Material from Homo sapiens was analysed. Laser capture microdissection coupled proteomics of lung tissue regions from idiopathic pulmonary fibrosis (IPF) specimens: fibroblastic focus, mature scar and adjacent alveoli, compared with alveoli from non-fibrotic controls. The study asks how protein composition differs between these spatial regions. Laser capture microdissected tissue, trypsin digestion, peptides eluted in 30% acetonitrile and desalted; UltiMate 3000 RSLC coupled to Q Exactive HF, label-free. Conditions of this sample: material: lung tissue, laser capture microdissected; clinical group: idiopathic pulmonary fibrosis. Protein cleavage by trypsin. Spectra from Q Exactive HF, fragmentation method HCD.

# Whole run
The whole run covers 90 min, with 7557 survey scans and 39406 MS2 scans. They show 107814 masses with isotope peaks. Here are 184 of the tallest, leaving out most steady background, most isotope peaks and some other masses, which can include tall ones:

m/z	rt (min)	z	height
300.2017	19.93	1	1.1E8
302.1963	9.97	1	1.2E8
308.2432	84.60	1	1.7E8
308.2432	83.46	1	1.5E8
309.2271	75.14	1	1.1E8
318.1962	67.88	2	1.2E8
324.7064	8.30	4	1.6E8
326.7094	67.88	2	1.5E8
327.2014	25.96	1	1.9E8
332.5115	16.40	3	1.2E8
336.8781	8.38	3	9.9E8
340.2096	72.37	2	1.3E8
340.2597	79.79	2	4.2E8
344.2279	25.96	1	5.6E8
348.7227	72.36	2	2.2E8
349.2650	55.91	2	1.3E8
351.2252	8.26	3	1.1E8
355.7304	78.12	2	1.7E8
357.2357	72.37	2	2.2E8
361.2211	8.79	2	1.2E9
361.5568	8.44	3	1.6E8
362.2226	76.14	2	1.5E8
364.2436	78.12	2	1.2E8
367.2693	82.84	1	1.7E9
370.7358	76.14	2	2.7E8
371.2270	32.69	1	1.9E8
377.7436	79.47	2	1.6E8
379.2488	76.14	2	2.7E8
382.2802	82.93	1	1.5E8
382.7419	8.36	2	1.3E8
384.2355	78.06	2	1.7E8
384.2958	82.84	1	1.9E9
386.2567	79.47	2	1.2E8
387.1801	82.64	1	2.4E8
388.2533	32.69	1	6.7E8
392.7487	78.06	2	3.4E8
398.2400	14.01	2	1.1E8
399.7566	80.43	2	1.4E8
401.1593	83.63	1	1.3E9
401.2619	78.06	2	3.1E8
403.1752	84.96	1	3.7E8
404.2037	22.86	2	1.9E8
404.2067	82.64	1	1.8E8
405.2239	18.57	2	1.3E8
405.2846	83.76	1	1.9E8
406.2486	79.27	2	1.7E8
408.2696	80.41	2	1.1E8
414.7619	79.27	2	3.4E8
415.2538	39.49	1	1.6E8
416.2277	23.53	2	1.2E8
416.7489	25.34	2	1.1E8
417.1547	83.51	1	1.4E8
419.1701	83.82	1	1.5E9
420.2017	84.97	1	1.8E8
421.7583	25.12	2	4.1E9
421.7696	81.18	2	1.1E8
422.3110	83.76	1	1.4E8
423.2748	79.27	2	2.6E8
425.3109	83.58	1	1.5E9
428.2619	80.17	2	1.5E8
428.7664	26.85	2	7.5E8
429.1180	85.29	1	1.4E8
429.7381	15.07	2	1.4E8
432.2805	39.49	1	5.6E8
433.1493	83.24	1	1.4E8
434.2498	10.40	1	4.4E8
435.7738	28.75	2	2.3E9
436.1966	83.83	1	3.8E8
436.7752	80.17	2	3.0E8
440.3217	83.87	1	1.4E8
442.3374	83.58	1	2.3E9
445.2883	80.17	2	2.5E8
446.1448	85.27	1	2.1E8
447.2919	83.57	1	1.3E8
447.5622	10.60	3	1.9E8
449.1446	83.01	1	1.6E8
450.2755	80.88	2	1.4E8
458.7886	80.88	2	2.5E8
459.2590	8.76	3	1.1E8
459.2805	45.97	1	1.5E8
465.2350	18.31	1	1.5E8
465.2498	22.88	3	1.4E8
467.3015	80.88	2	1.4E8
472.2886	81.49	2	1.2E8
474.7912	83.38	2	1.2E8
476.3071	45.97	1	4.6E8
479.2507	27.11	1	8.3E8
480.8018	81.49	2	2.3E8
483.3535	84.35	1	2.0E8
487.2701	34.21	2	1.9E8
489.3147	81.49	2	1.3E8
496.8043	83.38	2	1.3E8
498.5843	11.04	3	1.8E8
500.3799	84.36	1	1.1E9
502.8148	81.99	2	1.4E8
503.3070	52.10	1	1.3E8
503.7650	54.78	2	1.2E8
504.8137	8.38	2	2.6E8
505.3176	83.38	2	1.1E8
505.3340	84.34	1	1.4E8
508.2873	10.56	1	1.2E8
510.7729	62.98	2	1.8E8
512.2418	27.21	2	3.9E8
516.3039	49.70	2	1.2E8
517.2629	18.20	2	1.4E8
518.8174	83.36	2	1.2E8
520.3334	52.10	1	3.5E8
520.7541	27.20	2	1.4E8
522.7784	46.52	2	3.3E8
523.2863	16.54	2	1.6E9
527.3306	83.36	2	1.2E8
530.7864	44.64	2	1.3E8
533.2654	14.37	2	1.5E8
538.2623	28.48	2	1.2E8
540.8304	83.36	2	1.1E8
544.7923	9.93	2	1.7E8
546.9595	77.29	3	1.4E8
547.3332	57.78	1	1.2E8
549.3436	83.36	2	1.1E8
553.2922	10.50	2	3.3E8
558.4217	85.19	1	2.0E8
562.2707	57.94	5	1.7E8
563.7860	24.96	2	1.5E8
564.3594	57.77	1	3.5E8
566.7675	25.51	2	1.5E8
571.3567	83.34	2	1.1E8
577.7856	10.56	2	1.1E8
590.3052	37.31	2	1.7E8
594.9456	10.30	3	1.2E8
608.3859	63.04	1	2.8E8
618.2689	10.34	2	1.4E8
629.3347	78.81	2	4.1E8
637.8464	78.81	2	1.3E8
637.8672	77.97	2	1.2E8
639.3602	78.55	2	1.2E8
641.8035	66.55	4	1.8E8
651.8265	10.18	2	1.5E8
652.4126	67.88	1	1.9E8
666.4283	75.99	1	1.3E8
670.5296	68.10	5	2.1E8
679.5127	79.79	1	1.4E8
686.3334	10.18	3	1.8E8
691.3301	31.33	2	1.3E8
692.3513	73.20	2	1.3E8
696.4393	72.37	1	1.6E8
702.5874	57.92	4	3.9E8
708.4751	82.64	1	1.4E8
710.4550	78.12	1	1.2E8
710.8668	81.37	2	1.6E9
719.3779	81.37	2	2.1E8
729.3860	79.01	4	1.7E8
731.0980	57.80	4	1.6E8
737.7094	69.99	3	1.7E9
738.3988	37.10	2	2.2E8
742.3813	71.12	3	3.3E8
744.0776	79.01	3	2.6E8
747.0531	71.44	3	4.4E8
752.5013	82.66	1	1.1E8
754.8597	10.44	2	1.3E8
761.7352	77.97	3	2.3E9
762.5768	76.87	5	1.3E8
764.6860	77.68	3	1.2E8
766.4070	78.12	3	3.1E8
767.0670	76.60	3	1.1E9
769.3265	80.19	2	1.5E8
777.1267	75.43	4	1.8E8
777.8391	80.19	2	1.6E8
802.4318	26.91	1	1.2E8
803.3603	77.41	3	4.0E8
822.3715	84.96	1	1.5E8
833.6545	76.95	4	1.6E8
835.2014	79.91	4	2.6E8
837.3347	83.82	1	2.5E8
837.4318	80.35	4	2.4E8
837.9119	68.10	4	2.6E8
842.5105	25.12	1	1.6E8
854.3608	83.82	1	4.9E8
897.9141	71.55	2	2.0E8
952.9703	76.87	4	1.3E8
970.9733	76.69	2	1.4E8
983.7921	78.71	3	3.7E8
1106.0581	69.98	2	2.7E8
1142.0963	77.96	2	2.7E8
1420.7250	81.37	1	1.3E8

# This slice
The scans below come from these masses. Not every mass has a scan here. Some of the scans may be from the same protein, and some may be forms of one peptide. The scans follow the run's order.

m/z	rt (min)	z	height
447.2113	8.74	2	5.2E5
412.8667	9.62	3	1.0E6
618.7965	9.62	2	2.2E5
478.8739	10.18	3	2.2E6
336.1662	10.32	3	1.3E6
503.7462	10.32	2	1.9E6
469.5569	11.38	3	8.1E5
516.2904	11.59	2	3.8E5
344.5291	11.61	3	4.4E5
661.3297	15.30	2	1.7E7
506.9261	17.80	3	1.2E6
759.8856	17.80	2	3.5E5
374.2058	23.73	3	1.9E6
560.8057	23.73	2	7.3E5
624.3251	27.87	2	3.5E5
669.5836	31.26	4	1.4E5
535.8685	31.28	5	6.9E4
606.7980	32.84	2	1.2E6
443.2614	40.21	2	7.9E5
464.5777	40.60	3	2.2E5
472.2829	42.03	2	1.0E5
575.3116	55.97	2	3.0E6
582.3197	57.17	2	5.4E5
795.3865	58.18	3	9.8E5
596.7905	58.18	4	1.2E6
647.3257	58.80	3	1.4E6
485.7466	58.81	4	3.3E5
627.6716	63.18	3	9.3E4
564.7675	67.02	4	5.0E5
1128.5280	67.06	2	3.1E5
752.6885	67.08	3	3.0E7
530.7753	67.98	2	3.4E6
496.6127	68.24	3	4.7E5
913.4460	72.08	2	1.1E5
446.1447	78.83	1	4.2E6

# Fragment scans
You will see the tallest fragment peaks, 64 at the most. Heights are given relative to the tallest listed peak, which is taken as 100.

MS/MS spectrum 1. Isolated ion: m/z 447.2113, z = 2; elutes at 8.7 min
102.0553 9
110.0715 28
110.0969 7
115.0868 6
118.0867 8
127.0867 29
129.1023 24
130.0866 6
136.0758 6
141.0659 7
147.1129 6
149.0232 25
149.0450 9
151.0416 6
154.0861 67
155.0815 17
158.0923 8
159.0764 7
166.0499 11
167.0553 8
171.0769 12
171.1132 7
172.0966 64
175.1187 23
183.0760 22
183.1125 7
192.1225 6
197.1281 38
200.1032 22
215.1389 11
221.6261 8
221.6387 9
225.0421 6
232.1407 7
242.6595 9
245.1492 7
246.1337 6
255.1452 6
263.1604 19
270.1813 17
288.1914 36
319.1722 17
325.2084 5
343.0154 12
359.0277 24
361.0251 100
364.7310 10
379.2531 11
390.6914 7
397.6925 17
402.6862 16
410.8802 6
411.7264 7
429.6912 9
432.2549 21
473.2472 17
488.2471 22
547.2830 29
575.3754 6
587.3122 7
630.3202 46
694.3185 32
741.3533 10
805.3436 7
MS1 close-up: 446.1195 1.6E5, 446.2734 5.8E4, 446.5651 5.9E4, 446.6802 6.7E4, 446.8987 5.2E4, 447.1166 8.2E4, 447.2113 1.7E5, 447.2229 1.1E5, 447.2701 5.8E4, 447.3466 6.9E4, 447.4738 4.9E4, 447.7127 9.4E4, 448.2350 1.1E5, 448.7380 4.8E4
Suggested sequence: AQM(+15.99)DLSGR
Match confidence: 99%
Close rivals: none
From: Coagulation factor XIII A chain (F13A1, P00488)
Matched peaks: 158.0923 [y1-NH3+]; 175.1187 [y1+]; 183.0760 [b2-NH3+]; 200.1032 [b2+]; 232.1407 [y2+]; 319.1722 [y3+]; 402.6862 [y7-H2O++]; 432.2549 [y4+]; 547.2830 [y5+]; 630.3202 [y6-CH4SO+]; 694.3185 [y6+]; 805.3436 [y7-NH3+]

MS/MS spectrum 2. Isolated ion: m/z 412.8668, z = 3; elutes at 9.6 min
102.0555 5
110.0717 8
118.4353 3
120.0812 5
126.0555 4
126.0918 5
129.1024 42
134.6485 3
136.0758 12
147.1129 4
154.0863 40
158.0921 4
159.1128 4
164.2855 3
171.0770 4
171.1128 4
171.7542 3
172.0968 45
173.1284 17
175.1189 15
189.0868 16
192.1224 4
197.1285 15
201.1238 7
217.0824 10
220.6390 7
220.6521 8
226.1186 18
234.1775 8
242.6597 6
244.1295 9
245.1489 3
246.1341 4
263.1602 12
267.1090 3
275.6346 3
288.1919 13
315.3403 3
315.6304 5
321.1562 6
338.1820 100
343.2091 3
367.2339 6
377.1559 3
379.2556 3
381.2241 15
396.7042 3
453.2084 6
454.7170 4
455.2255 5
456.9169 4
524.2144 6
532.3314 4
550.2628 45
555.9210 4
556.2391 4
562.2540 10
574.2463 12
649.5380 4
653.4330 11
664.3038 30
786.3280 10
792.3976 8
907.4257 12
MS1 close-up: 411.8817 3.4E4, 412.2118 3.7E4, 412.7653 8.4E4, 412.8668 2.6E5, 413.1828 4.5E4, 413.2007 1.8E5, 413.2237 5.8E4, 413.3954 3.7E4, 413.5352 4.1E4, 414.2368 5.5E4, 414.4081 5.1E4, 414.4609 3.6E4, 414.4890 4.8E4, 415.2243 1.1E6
Suggested sequence: ISEDKNPDYR
Match confidence: 99%
Close rivals: none
From: Junction plakoglobin (JUP, P14923)
Matched peaks: 102.0555 [E immonium]; 136.0758 [Y immonium]; 158.0921 [y1-NH3+]; 173.1284 [a2+]; 175.1189 [y1+]; 201.1238 [b2+]; 275.6346 [y4++]; 321.1562 [y2-NH3+]; 338.1820 [y2+]; 396.7042 [y6++]; 453.2084 [y3+]; 455.2255 [int. DKNP]; 550.2628 [y4+]; 562.2540 [y9++]; 664.3038 [y5+]; 792.3976 [y6+]; 907.4257 [y7+]

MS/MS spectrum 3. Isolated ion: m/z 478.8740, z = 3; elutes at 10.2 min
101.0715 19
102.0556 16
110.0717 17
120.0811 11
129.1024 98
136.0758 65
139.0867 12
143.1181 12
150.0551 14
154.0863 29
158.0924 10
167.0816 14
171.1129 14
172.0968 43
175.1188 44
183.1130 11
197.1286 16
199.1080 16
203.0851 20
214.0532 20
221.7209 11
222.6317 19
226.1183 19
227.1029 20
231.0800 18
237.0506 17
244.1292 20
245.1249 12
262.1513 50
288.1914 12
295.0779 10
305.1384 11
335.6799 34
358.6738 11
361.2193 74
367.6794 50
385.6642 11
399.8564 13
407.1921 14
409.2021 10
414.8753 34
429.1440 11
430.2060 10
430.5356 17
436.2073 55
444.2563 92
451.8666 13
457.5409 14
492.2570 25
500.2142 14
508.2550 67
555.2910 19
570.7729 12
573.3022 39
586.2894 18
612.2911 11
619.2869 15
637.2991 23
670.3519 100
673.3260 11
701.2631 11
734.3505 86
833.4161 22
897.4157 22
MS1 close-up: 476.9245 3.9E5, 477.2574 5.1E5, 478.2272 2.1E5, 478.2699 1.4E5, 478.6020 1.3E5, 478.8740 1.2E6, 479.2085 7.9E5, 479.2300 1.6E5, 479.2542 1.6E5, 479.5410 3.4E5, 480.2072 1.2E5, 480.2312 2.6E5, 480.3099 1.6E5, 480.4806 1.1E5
Suggested sequence: MM(+31.99)DKYPEM(+15.99)VSR
Match confidence: 45%
Close rivals: M(+31.99)MDKYPEM(+15.99)VSR (45%)
From: Mast cell carboxypeptidase A (CPA3, P15088)
Matched peaks, taking the likeliest candidate: 102.0556 [E immonium]; 136.0758 [Y immonium]; 158.0924 [y1-NH3+]; 175.1188 [y1+]; 245.1249 [y2-NH3+]; 262.1513 [y2+]; 295.0779 [b2+]; 335.6799 [y6-CH4SO++]; 358.6738 [y6-H2O++]; 361.2193 [y3+]; 367.6794 [y6++]; 407.1921 [int. DKY]; 444.2563 [y4-CH4SO+]; 457.5409 [precursor-CH4SO+++]; 508.2550 [y4+]; 570.7729 [y9++]; 573.3022 [y5-CH4SO+]; 619.2869 [y5-H2O+]; 637.2991 [y5+]; 670.3519 [y6-CH4SO+]; 701.2631 [b5+]; 734.3505 [y6+]; 833.4161 [y7-CH4SO+]; 897.4157 [y7+]

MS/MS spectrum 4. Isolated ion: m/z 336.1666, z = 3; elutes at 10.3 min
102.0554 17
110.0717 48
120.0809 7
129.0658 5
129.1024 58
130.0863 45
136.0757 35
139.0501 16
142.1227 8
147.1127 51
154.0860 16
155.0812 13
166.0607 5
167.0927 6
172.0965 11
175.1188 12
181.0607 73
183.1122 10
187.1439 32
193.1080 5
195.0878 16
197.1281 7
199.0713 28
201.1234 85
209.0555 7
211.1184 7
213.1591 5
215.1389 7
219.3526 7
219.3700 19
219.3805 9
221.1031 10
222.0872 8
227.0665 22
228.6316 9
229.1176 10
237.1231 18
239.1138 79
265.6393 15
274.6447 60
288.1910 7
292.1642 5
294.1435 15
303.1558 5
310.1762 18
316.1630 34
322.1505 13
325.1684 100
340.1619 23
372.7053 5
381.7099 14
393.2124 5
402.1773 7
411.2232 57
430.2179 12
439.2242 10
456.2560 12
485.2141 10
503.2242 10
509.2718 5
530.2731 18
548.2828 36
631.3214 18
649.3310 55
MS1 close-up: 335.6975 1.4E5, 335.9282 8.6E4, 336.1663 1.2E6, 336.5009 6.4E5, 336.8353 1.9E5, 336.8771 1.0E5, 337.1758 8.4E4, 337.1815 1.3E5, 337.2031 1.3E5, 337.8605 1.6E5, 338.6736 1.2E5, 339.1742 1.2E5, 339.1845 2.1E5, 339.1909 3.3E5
Suggested sequence: EDITHTYK
Match confidence: 99%
Close rivals: none
From: Protein-glutamine gamma-glutamyltransferase 2 (TGM2, P21980)
Matched peaks: 102.0554 [a1+]; 110.0717 [H immonium]; 129.1024 [y1-H2O+]; 130.0863 [y1-NH3+]; 136.0757 [Y immonium]; 147.1127 [y1+]; 187.1439 [int. IT-CO]; 197.1281 [int. IT-H2O]; 201.1234 [int. DI-CO]; 211.1184 [int. TH-CO]; 215.1389 [int. IT]; 221.1031 [int. TH-H2O]; 227.0665 [b2-H2O+]; 229.1176 [int. DI]; 239.1138 [int. TH]; 265.6393 [y4-H2O++]; 274.6447 [y4++]; 292.1642 [y2-H2O+]; 310.1762 [y2+]; 316.1630 [y5-H2O++]; 322.1505 [int. THT-H2O]; 325.1684 [y5++]; 340.1619 [int. THT]; 372.7053 [y6-H2O++]; 381.7099 [y6++]; 393.2124 [y3-H2O+]; 402.1773 [int. HTY]; 411.2232 [y3+]; 430.2179 [y7-H2O++]; 439.2242 [y7++]; 503.2242 [int. THTY]; 530.2731 [y4-H2O+]; 548.2828 [y4+]; 631.3214 [y5-H2O+]; 649.3310 [y5+]

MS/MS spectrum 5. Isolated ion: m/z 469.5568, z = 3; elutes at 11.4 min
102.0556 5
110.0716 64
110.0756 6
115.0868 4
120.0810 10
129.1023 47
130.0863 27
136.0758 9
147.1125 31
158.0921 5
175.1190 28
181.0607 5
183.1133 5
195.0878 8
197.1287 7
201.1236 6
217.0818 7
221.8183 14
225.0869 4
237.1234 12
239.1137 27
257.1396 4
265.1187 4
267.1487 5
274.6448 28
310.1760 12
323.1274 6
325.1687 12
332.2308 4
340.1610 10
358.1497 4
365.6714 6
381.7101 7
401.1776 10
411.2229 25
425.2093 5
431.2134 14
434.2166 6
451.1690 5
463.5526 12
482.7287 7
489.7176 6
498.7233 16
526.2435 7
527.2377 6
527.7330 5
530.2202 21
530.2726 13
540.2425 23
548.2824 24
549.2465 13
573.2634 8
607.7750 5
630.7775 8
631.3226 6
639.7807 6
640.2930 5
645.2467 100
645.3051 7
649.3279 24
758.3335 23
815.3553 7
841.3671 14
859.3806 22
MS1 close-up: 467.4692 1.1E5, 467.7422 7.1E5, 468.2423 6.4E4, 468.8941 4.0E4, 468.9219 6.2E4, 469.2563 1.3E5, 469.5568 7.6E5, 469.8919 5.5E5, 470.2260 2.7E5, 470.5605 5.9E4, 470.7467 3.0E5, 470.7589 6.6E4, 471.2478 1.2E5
Compared with scan 4, the neutral mass is about 400.17 Da heavier. The peaks in common include scan 4's y1+, y2+, y3+, y4+, y4++, y5+, y5++ and y6++.
Suggested sequence: DEREDITHTYK
Match confidence: 99%
Close rivals: none
From: Protein-glutamine gamma-glutamyltransferase 2 (TGM2, P21980)
Matched peaks: 102.0556 [E immonium]; 110.0716 [H immonium]; 129.1023 [y1-H2O+]; 130.0863 [y1-NH3+]; 136.0758 [Y immonium]; 147.1125 [y1+]; 217.0818 [a2+]; 237.1234 [int. TY-CO]; 239.1137 [int. TH]; 265.1187 [int. TY]; 274.6448 [y4++]; 310.1760 [y2+]; 323.1274 [b5++]; 325.1687 [y5++]; 340.1610 [int. THT]; 381.7101 [y6++]; 401.1776 [b3+]; 411.2229 [y3+]; 431.2134 [y10+++]; 463.5526 [precursor-H2O+++]; 489.7176 [b8-H2O++]; 498.7233 [b8++]; 530.2202 [b4+]; 530.2726 [y4-H2O+]; 540.2425 [b9-H2O++]; 548.2824 [y4+]; 549.2465 [b9++]; 630.7775 [b10++]; 631.3226 [y5-H2O+]; 645.2467 [b5+]; 649.3279 [y5+]; 758.3335 [b6+]; 841.3671 [b7-H2O+]; 859.3806 [b7+]

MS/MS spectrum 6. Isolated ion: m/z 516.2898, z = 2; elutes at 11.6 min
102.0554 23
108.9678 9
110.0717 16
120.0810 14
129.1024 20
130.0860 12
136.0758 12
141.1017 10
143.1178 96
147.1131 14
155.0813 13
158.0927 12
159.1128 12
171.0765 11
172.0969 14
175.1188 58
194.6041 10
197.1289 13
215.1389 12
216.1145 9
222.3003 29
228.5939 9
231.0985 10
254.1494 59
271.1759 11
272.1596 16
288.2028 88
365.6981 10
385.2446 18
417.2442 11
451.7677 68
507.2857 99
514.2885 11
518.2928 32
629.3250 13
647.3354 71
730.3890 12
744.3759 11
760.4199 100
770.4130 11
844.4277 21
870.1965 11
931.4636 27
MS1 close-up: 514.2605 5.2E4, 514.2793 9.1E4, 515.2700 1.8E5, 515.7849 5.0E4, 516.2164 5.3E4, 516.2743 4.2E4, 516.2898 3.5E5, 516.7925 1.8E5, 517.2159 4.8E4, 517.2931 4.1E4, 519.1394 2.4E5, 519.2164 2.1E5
Suggested sequence: EK(+14.02)IETELR
Match confidence: 85%
Close rivals: none
From: 14-3-3 protein zeta/delta (YWHAZ, P63104)
Matched peaks: 102.0554 [a1+]; 158.0927 [y1-NH3+]; 175.1188 [y1+]; 231.0985 [int. ET]; 254.1494 [b2-H2O+]; 271.1759 [y2-NH3+]; 272.1596 [b2+]; 288.2028 [y2+]; 385.2446 [b3+]; 417.2442 [y3+]; 451.7677 [y7++]; 507.2857 [precursor-H2O++]; 514.2885 [b4+]; 518.2928 [y4+]; 629.3250 [y5-H2O+]; 647.3354 [y5+]; 744.3759 [b6+]; 760.4199 [y6+]

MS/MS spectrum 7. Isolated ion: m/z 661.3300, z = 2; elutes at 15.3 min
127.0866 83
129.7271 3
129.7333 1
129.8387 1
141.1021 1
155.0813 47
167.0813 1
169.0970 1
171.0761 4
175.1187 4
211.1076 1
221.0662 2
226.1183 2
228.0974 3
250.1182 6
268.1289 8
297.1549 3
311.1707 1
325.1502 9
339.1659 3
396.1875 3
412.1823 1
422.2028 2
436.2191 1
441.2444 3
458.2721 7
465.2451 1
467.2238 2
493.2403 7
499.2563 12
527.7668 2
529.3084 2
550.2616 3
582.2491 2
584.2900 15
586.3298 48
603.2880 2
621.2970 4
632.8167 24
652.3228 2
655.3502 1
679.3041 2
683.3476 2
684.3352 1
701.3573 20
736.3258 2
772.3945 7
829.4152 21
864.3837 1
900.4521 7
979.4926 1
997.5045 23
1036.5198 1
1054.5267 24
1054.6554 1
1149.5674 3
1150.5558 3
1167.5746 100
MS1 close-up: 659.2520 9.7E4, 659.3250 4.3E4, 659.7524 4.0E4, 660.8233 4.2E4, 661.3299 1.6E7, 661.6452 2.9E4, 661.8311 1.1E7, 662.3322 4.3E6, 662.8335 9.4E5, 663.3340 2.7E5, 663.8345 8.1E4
Suggested sequence: unassigned

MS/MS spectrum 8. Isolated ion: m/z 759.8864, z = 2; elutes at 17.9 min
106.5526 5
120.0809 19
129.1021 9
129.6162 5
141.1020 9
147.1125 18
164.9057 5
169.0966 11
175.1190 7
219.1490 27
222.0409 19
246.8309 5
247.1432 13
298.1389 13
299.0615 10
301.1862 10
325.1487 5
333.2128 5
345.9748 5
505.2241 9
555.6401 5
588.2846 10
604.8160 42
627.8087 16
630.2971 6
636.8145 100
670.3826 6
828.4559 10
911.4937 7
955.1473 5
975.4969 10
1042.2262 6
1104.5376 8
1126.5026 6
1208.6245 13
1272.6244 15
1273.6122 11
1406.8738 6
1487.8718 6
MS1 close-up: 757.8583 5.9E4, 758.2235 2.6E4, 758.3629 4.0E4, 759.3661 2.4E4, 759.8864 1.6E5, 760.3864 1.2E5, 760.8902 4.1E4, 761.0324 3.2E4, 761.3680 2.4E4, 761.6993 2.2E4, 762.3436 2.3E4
Suggested sequence: FVPAEM(+15.99)GTHTVSVK
Match confidence: 99%
Close rivals: none
From: Filamin-A (FLNA, P21333)
Matched peaks: 120.0809 [F immonium]; 129.1021 [y1-H2O+]; 141.1020 [int. PA-CO]; 147.1125 [y1+]; 169.0966 [int. PA]; 219.1490 [a2+]; 247.1432 [b2+]; 298.1389 [int. PAE]; 333.2128 [y3+]; 588.2846 [y11++]; 604.8160 [y12-CH4SO++]; 627.8087 [y12-H2O++]; 636.8145 [y12++]; 670.3826 [y6+]; 828.4559 [y8+]; 911.4937 [y9-CH4SO+]; 975.4969 [y9+]; 1104.5376 [y10+]; 1208.6245 [y12-CH4SO+]; 1272.6244 [y12+]

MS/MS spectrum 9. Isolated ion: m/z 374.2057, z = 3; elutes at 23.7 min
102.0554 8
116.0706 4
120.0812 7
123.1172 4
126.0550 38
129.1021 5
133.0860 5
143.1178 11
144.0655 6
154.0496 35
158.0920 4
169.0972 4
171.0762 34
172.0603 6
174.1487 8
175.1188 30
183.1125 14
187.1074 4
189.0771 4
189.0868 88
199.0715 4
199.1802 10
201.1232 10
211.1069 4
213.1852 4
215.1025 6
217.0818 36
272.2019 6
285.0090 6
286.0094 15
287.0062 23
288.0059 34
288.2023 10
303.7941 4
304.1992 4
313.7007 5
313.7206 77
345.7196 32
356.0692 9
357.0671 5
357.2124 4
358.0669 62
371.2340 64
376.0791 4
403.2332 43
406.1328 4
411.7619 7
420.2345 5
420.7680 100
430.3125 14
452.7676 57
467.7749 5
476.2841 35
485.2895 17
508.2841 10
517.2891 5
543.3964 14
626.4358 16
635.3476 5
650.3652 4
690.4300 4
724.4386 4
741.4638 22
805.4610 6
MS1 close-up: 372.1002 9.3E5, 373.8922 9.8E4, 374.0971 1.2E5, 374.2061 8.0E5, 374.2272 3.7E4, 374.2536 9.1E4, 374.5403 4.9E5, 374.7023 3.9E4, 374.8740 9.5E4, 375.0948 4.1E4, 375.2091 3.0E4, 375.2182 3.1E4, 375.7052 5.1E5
Suggested sequence: SEVDM(+15.99)LK(+14.02)IR
Match confidence: 90%
Close rivals: none
From: Annexin A2 (ANXA2, P07355) (or a close relative)
Matched peaks: 102.0554 [E immonium]; 158.0920 [y1-NH3+]; 175.1188 [y1+]; 189.0868 [a2+]; 199.0715 [b2-H2O+]; 217.0818 [b2+]; 272.2019 [y4++]; 288.2023 [y2+]; 313.7206 [y5-CH4SO++]; 345.7196 [y5++]; 371.2340 [y6-CH4SO++]; 403.2332 [y6++]; 420.7680 [y7-CH4SO++]; 430.3125 [y3+]; 452.7676 [y7++]; 485.2895 [y8-CH4SO++]; 508.2841 [y8-H2O++]; 517.2891 [y8++]; 543.3964 [y4+]; 626.4358 [y5-CH4SO+]; 690.4300 [y5+]; 741.4638 [y6-CH4SO+]; 805.4610 [y6+]

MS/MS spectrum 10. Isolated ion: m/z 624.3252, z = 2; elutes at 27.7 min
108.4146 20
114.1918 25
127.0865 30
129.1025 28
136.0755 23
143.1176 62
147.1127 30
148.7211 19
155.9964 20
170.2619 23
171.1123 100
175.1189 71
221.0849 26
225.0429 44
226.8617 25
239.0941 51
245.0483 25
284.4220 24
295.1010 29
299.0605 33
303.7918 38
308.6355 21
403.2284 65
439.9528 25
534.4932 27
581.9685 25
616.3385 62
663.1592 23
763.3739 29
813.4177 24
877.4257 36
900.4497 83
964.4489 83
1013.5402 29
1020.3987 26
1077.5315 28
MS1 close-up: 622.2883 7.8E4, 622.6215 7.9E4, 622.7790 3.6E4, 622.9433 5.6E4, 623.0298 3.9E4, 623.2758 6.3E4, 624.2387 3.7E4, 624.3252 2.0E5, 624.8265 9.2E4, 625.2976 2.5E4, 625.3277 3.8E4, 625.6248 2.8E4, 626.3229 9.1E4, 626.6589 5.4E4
Suggested sequence: VALSNM(+15.99)NVIDR
Match confidence: 99%
Close rivals: none
From: Puromycin-sensitive aminopeptidase (NPEPPS, P55786) (or a close relative)
Matched peaks: 143.1176 [a2+]; 171.1123 [b2+]; 175.1189 [y1+]; 403.2284 [y3+]; 616.3385 [y5+]; 763.3739 [y6+]; 813.4177 [y7-CH4SO+]; 900.4497 [y8-CH4SO+]; 964.4489 [y8+]; 1013.5402 [y9-CH4SO+]; 1077.5315 [y9+]

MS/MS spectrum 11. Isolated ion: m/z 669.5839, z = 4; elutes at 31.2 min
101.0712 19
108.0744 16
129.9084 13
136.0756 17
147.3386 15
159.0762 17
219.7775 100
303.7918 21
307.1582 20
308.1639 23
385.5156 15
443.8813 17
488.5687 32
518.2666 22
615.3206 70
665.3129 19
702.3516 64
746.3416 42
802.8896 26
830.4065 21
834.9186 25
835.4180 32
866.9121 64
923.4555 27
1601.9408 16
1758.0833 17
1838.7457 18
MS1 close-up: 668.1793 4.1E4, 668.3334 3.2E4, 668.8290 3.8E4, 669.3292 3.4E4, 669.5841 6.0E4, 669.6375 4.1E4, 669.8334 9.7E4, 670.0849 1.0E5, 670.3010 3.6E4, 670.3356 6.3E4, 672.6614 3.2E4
Suggested sequence: ESRPHSRPYM(+15.99)AYLQIQSPAGQSR
Match confidence: 90%
Close rivals: none
From: Cathepsin G (CTSG, P08311)
Matched peaks: 101.0712 [Q immonium]; 136.0756 [Y immonium]; 308.1639 [y6++]; 518.2666 [y5+]; 615.3206 [y6+]; 702.3516 [y7+]; 746.3416 [b12++]; 802.8896 [b13++]; 830.4065 [y8+]; 866.9121 [b14++]; 923.4555 [b15++]

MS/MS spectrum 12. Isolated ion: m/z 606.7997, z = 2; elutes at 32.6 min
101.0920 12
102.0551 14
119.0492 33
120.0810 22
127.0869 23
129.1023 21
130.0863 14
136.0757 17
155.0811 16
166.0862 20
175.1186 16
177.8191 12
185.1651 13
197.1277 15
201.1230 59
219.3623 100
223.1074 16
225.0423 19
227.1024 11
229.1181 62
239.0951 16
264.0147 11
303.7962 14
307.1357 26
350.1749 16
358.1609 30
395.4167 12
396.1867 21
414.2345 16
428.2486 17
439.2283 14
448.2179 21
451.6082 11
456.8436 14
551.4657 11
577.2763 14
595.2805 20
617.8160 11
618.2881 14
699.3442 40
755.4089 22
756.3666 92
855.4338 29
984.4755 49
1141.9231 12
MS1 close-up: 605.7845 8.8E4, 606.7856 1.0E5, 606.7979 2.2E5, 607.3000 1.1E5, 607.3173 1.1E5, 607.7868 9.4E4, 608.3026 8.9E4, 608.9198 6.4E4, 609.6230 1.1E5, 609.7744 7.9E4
Suggested sequence: VEEVGPYTYR
Match confidence: 99%
Close rivals: none
From: Lysosome membrane protein 2 (SCARB2, Q14108)
Matched peaks: 102.0551 [E immonium]; 136.0757 [Y immonium]; 175.1186 [y1+]; 201.1230 [a2+]; 229.1181 [b2+]; 350.1749 [y5++]; 358.1609 [b3+]; 439.2283 [y3+]; 699.3442 [y5+]; 756.3666 [y6+]; 855.4338 [y7+]; 984.4755 [y8+]

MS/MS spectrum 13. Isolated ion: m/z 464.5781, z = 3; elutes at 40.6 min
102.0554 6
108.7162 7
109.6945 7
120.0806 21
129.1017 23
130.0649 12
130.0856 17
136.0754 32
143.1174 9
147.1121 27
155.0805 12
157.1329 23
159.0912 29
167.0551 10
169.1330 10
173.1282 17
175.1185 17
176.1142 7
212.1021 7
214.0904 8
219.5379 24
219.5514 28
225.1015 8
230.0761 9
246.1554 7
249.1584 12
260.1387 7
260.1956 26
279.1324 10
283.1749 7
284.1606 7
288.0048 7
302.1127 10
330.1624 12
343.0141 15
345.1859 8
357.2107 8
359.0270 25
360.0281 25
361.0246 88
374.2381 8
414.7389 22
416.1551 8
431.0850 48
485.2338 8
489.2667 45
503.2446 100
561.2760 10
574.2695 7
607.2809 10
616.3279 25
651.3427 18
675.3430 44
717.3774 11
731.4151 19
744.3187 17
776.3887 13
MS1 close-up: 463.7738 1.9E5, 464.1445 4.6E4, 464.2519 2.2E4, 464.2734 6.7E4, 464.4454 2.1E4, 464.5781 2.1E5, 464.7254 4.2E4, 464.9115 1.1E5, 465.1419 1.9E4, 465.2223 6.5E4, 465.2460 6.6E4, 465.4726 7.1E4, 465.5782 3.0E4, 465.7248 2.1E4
Suggested sequence: no reliable match

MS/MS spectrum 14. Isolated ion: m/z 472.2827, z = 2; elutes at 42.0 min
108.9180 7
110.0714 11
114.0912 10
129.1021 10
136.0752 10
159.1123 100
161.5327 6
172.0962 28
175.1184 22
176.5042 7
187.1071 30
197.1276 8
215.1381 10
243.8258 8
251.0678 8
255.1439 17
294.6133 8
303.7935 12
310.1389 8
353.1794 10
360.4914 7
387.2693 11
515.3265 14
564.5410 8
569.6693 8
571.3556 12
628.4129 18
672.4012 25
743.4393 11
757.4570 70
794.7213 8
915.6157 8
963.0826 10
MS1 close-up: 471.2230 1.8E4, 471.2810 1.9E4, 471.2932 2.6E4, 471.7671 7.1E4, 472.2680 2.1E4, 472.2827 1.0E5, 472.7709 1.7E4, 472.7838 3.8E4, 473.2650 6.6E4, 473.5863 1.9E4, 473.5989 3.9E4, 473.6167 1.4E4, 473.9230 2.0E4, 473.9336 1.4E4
Suggested sequence: SVELQLVR
Match confidence: 99%
Close rivals: none
From: Vacuolar protein sorting-associated protein 26C (VPS26C, O14972)
Matched peaks: 159.1123 [a2+]; 175.1184 [y1+]; 187.1071 [b2+]; 387.2693 [y3+]; 515.3265 [y4+]; 628.4129 [y5+]; 757.4570 [y6+]

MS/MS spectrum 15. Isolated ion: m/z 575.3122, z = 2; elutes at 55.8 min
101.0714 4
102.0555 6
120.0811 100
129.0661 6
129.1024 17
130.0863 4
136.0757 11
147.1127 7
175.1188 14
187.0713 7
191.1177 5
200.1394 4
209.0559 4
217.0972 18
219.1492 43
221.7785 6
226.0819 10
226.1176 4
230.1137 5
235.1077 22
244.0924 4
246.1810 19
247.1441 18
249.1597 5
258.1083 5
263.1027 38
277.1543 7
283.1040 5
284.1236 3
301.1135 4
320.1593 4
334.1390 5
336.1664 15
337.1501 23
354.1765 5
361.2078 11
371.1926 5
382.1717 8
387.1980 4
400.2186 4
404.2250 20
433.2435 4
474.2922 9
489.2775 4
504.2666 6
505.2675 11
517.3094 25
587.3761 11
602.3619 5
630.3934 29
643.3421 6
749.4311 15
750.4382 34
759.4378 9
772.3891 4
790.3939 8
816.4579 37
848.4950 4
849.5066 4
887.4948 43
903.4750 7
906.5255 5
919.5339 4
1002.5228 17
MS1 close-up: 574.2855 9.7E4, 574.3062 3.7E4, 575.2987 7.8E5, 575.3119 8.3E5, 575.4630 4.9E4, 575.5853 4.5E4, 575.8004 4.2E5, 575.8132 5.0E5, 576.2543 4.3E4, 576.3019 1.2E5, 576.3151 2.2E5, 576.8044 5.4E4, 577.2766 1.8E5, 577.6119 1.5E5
Suggested sequence: ENGVYLIDVK
Match confidence: 99%
Close rivals: none
From: Filamin-A (FLNA, P21333)
Matched peaks: 102.0555 [a1+]; 129.1024 [y1-H2O+]; 130.0863 [y1-NH3+]; 136.0757 [Y immonium]; 147.1127 [y1+]; 226.0819 [b2-H2O+]; 244.0924 [b2+]; 246.1810 [y2+]; 283.1040 [b3-H2O+]; 301.1135 [b3+]; 361.2078 [y3+]; 382.1717 [b4-H2O+]; 474.2922 [y4+]; 587.3761 [y5+]; 750.4382 [y6+]; 772.3891 [b7-NH3+]; 849.5066 [y7+]; 906.5255 [y8+]

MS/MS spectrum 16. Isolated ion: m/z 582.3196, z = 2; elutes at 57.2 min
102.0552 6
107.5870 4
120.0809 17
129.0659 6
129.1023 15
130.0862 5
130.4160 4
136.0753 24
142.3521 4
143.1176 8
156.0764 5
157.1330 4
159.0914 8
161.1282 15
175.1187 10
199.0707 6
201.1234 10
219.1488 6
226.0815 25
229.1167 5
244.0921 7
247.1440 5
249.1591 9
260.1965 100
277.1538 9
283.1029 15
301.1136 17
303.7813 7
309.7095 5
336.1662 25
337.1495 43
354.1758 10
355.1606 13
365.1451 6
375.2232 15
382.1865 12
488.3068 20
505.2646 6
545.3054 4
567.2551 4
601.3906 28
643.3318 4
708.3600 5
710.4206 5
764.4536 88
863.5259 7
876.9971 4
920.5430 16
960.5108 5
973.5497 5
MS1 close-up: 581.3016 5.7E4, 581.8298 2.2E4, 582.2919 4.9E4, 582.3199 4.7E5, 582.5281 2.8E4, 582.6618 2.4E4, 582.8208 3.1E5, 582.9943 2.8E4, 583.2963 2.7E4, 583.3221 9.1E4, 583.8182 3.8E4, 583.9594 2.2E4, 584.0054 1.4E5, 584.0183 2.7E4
Suggested sequence: unassigned

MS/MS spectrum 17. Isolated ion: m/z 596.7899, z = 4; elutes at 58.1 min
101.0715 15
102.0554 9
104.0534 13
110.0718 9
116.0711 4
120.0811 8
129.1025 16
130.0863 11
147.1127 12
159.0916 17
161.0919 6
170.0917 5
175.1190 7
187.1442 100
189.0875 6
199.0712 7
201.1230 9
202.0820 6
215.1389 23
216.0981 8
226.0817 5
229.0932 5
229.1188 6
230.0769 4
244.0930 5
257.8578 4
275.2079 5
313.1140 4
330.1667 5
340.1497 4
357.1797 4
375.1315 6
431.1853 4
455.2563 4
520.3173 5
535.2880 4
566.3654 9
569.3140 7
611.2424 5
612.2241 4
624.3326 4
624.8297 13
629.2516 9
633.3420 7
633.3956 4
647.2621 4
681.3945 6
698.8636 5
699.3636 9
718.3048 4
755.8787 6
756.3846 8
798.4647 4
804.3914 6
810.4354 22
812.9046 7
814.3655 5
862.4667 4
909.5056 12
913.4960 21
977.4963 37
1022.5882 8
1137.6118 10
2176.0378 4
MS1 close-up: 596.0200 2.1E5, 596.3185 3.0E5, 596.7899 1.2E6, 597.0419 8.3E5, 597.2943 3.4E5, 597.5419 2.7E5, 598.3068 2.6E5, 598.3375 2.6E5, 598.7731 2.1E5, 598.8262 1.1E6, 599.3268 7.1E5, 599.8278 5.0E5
Suggested sequence: TSQNSELNNMQDLVEDYKKK
Match confidence: 99%
Close rivals: none
From: Keratin, type II cytoskeletal 2 epidermal (KRT2, P35908) (or a close relative), a common contaminant
Matched peaks: 101.0715 [Q immonium]; 102.0554 [E immonium]; 104.0534 [M immonium]; 129.1025 [y1-H2O+]; 130.0863 [y1-NH3+]; 147.1127 [y1+]; 161.0919 [a2+]; 189.0875 [b2+]; 275.2079 [y2+]; 330.1667 [int. SEL]; 357.1797 [int. ELN]; 375.1315 [int. MQD]; 431.1853 [b4+]; 455.2563 [y7++]; 535.2880 [int. DYKK]; 566.3654 [y4+]; 569.3140 [y9++]; 624.3326 [y10-H2O++]; 624.8297 [y10-NH3++]; 629.2516 [b6-H2O+]; 633.3420 [y10++]; 647.2621 [b6+]; 681.3945 [y5+]; 698.8636 [y11++]; 755.8787 [y12++]; 756.3846 [y12++ isotope]; 804.3914 [y13-NH3++]; 810.4354 [y6+]; 812.9046 [y13++]; 909.5056 [y7+]; 1022.5882 [y8+]; 1137.6118 [y9+]

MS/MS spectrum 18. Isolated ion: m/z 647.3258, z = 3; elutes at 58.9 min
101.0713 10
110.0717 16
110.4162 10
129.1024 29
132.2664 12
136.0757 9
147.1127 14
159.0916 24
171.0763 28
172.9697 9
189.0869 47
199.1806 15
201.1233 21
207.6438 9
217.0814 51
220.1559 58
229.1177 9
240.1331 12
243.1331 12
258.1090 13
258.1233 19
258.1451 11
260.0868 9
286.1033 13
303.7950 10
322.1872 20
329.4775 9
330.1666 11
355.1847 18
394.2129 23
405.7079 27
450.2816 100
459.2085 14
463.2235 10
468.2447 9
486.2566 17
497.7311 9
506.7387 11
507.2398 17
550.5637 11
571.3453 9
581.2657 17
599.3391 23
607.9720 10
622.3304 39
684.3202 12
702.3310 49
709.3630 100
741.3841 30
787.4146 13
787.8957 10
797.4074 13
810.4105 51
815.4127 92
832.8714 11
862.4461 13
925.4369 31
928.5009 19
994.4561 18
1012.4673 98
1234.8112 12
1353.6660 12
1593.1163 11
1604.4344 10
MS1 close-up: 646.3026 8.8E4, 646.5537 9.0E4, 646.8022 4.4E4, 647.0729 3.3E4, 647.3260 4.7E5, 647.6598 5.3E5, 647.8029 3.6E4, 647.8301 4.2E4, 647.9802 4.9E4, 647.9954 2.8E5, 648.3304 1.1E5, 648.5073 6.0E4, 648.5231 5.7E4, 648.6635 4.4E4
Suggested sequence: TDLEKDIISDTSGDFRK
Match confidence: 99%
Close rivals: none
From: Annexin A2 (ANXA2, P07355) (or a close relative)
Matched peaks: 129.1024 [y1-H2O+]; 147.1127 [y1+]; 189.0869 [a2+]; 201.1233 [int. IS]; 217.0814 [b2+]; 229.1177 [int. DL]; 240.1331 [int. EK-H2O]; 243.1331 [int. LE]; 258.1451 [int. EK]; 260.0868 [int. SGD]; 330.1666 [b3+]; 355.1847 [y6++]; 405.7079 [y7++]; 450.2816 [y3+]; 459.2085 [b4+]; 463.2235 [y8++]; 486.2566 [int. DLEK]; 497.7311 [y9-H2O++]; 506.7387 [y9++]; 622.3304 [y5+]; 684.3202 [b6-H2O+]; 702.3310 [b6+]; 709.3630 [y6+]; 741.3841 [y13++]; 787.4146 [a7+]; 797.4074 [b7-H2O+]; 810.4105 [y7+]; 815.4127 [b7+]; 862.4461 [y15++]; 925.4369 [y8+]; 928.5009 [b8+]; 994.4561 [y9-H2O+]; 1012.4673 [y9+]; 1353.6660 [y12+]

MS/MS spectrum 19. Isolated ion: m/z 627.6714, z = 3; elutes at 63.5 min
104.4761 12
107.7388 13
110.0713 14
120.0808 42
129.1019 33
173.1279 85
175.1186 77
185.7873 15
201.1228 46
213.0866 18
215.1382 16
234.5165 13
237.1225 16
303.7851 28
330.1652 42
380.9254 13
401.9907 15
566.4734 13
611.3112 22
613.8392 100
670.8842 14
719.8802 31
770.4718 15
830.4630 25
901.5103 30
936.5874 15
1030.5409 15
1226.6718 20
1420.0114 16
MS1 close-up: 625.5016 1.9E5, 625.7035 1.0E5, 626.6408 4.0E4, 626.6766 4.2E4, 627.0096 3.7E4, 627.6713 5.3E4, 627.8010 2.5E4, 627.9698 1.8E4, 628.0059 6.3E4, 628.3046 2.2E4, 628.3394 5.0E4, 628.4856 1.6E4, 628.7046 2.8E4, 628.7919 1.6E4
Suggested sequence: TVEIPDPVEAGEEVK(+14.02)VR
Match confidence: 65%
Close rivals: TVEIPDPVEAGE(+14.02)EVKVR (10%); TVEIPDPVEAGEE(+14.02)VKVR (10%)
From: Protein-glutamine gamma-glutamyltransferase 2 (TGM2, P21980)
Matched peaks, taking the likeliest candidate: 173.1279 [a2+]; 175.1186 [y1+]; 201.1228 [b2+]; 213.0866 [int. PD]; 330.1652 [b3+]; 613.8392 [y11++]; 719.8802 [y13++]; 901.5103 [y8+]; 1030.5409 [y9+]; 1226.6718 [y11+]

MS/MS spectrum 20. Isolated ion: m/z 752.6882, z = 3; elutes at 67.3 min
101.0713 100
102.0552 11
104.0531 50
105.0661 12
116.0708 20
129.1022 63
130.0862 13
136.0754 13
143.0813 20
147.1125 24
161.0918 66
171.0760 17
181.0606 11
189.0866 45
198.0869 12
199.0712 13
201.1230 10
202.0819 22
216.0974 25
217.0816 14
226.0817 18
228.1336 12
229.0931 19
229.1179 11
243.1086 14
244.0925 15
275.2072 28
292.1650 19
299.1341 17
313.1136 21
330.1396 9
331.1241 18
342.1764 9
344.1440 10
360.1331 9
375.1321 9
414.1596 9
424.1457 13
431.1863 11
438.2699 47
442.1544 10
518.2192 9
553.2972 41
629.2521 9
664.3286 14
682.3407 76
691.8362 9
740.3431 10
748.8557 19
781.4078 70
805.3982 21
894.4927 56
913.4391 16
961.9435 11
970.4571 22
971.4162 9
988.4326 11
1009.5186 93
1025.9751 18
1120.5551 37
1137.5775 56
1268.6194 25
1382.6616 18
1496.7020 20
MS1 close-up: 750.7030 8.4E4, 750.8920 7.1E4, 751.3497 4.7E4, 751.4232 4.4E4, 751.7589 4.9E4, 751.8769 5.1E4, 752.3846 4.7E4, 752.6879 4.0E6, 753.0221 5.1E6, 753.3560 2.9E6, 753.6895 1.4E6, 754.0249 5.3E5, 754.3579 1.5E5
Compared with scan 17, the neutral mass is about 128.09 Da lighter. The peaks in common include that scan's b2+, b4+, y1+ and y2+. Moved by the same mass: that scan's y4+ to 438.2699 (y3+ here), y5+ to 553.2972 (y4+ here), y6+ to 682.3407 (y5+ here), y7+ to 781.4078 (y6+ here), y8+ to 894.4927 (y7+ here).
Suggested sequence: TSQNSELNNMQDLVEDYKK
Match confidence: 99%
Close rivals: none
From: Keratin, type II cytoskeletal 2 epidermal (KRT2, P35908) (or a close relative), a common contaminant
Matched peaks: 101.0713 [Q immonium]; 102.0552 [E immonium]; 104.0531 [M immonium]; 129.1022 [y1-H2O+]; 130.0862 [y1-NH3+]; 136.0754 [Y immonium]; 147.1125 [y1+]; 161.0918 [a2+]; 171.0760 [b2-H2O+]; 189.0866 [b2+]; 198.0869 [int. SQ-H2O]; 199.0712 [int. SE-H2O]; 201.1230 [int. DL-CO]; 202.0819 [int. NS]; 216.0974 [int. SQ]; 217.0816 [int. SE]; 228.1336 [int. LN]; 229.0931 [int. NN]; 229.1179 [int. DL]; 243.1086 [int. QN]; 244.0925 [int. QD]; 275.2072 [y2+]; 292.1650 [int. YK]; 299.1341 [b3-H2O+]; 313.1136 [int. NSE-H2O]; 330.1396 [int. SQN]; 331.1241 [int. NSE]; 342.1764 [int. LNN]; 344.1440 [int. VED]; 360.1331 [int. NNM]; 375.1321 [int. MQD]; 414.1596 [b4-NH3+]; 431.1863 [b4+]; 438.2699 [y3+]; 518.2192 [b5+]; 553.2972 [y4+]; 629.2521 [b6-H2O+]; 664.3286 [y5-H2O+]; 682.3407 [y5+]; 691.8362 [y11++]; 740.3431 [y12-NH3++]; 748.8557 [y12++]; 781.4078 [y6+]; 805.3982 [y13++]; 894.4927 [y7+]; 913.4391 [y15++]; 961.9435 [y16-NH3++]; 970.4571 [y16++]; 988.4326 [b9+]; 1009.5186 [y8+]; 1025.9751 [y17-NH3++]; 1120.5551 [y9-NH3+]; 1137.5775 [y9+]; 1268.6194 [y10+]; 1382.6616 [y11+]; 1496.7020 [y12+]

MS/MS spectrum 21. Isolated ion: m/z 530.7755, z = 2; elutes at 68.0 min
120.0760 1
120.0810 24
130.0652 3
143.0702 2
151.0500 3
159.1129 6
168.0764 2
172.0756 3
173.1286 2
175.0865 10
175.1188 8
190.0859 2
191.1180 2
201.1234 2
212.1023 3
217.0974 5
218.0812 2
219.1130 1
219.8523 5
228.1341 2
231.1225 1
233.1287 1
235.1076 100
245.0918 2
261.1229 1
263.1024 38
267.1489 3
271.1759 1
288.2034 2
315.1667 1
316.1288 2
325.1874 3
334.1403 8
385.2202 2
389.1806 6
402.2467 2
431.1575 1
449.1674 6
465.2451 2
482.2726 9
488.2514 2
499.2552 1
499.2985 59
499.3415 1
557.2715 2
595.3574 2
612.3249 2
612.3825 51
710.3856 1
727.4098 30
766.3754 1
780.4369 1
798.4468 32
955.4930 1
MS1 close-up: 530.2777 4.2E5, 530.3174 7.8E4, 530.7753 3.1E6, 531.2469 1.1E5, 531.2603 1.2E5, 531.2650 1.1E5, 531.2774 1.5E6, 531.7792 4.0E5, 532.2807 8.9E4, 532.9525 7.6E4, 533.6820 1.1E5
Suggested sequence: DFADIPNLR
Match confidence: 99%
Close rivals: none
From: Mimecan (OGN, P20774)
Matched peaks: 120.0810 [F immonium]; 175.1188 [y1+]; 191.1180 [int. FA-CO]; 212.1023 [int. PN]; 219.1130 [int. FA]; 228.1341 [int. NL]; 235.1076 [a2+]; 245.0918 [b2-H2O+]; 263.1024 [b2+]; 271.1759 [y2-NH3+]; 288.2034 [y2+]; 316.1288 [b3-H2O+]; 325.1874 [int. IPN]; 334.1403 [b3+]; 385.2202 [y3-NH3+]; 402.2467 [y3+]; 431.1575 [b4-H2O+]; 449.1674 [b4+]; 482.2726 [y4-NH3+]; 499.2985 [y4+]; 595.3574 [y5-NH3+]; 612.3825 [y5+]; 710.3856 [y6-NH3+]; 727.4098 [y6+]; 780.4369 [y7-H2O+]; 798.4468 [y7+]

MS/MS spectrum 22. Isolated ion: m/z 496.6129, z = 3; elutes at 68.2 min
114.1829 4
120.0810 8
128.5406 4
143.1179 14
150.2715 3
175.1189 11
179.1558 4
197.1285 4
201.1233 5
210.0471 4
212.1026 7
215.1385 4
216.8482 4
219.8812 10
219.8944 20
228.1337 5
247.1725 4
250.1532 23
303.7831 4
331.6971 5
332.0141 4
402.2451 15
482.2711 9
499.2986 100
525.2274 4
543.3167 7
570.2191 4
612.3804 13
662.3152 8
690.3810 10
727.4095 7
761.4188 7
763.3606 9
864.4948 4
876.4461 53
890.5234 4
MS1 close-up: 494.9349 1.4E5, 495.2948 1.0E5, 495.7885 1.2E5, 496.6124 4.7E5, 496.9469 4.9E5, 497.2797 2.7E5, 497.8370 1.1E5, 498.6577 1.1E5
Compared with scan 21, the neutral mass is about 427.28 Da heavier. Recurring here: scan 21's y1+, y3+, y4+, y5+ and y6+. Shifted by that mass: that scan's b2+ to 690.3810 (b6+ here), b3+ to 761.4188 (b7+ here), b4+ to 876.4461 (b8+ here).
Suggested sequence: LTAK(+14.02)DFADIPNLR
Match confidence: 75%
Close rivals: LTAKD(+14.02)FADIPNLR (15%)
From: Mimecan (OGN, P20774)
Matched peaks, taking the likeliest candidate: 120.0810 [F immonium]; 175.1189 [y1+]; 197.1285 [b2-H2O+]; 212.1026 [int. PN]; 215.1385 [b2+]; 228.1337 [int. NL]; 250.1532 [y4++]; 402.2451 [y3+]; 482.2711 [y4-NH3+]; 499.2986 [y4+]; 543.3167 [b5+]; 612.3804 [y5+]; 690.3810 [b6+]; 727.4095 [y6+]; 761.4188 [b7+]; 876.4461 [b8+]

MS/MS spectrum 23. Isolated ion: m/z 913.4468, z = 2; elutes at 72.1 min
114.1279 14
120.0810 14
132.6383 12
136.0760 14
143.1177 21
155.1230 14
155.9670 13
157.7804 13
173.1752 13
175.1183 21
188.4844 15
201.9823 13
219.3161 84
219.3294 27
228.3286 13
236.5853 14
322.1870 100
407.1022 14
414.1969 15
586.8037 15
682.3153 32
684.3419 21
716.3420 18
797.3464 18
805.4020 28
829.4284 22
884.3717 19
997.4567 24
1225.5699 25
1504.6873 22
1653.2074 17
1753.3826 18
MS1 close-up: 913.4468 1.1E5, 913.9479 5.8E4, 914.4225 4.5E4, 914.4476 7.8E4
Suggested sequence: unknown

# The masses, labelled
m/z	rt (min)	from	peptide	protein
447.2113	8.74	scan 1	AQM(+15.99)DLSGR	F13A1
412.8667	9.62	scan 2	ISEDKNPDYR	JUP
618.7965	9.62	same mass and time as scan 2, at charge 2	ISEDKNPDYR	JUP
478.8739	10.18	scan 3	MM(+31.99)DKYPEM(+15.99)VSR (site uncertain)	CPA3
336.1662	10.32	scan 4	EDITHTYK	TGM2
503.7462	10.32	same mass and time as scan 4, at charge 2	EDITHTYK	TGM2
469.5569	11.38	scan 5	DEREDITHTYK	TGM2
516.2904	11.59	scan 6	EK(+14.02)IETELR	YWHAZ
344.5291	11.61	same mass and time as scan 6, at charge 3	EK(+14.02)IETELR	YWHAZ
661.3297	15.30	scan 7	unlabelled	-
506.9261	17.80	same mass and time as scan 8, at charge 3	FVPAEM(+15.99)GTHTVSVK	FLNA
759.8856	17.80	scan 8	FVPAEM(+15.99)GTHTVSVK	FLNA
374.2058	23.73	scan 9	SEVDM(+15.99)LK(+14.02)IR	ANXA2 (or a close relative)
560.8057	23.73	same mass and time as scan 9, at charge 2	SEVDM(+15.99)LK(+14.02)IR	ANXA2 (or a close relative)
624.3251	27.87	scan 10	VALSNM(+15.99)NVIDR	NPEPPS (or a close relative)
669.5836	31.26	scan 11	ESRPHSRPYM(+15.99)AYLQIQSPAGQSR	CTSG
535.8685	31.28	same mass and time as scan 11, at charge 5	ESRPHSRPYM(+15.99)AYLQIQSPAGQSR	CTSG
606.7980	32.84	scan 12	VEEVGPYTYR	SCARB2
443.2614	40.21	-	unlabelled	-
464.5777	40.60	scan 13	unlabelled	-
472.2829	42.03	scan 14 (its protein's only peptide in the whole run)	SVELQLVR	VPS26C (rests on one peptide)
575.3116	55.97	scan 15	ENGVYLIDVK	FLNA
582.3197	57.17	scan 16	unlabelled	-
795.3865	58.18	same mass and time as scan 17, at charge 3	TSQNSELNNMQDLVEDYKKK	KRT2 (or a close relative), a contaminant
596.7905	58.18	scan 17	TSQNSELNNMQDLVEDYKKK	KRT2 (or a close relative), a contaminant
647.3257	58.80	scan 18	TDLEKDIISDTSGDFRK	ANXA2 (or a close relative)
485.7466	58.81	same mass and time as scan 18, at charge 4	TDLEKDIISDTSGDFRK	ANXA2 (or a close relative)
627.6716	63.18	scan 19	TVEIPDPVEAGEEVK(+14.02)VR (site uncertain)	TGM2
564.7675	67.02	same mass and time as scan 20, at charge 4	TSQNSELNNMQDLVEDYKK	KRT2 (or a close relative), a contaminant
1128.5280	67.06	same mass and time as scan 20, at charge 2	TSQNSELNNMQDLVEDYKK	KRT2 (or a close relative), a contaminant
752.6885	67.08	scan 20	TSQNSELNNMQDLVEDYKK	KRT2 (or a close relative), a contaminant
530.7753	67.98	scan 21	DFADIPNLR	OGN
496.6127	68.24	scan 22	LTAK(+14.02)DFADIPNLR (site uncertain)	OGN
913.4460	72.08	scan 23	unlabelled	-
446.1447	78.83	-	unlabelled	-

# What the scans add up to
- Scans 4, 5 and 19: 3 peptides of Protein-glutamine gamma-glutamyltransferase 2 (TGM2, P21980). These scans cover residues 434-444 and 635-651 of its 687 residues.
- Scans 8 and 15: 2 peptides of Filamin-A (FLNA, P21333). These scans cover residues 2202-2215 and 2396-2405 of its 2647 residues.
- Scans 9 and 18: 2 peptides of Annexin A2 (ANXA2, P07355). These scans cover residues 153-169 and 296-304 of its 339 residues. Each could also come from a close relative.
- Scans 17 and 20: 2 peptides of Keratin, type II cytoskeletal 2 epidermal (KRT2, P35908), a common contaminant. These scans cover residues 248-267 of its 639 residues.
- Scans 21 and 22: 2 peptides of Mimecan (OGN, P20774). These scans cover residues 134-146 of its 298 residues.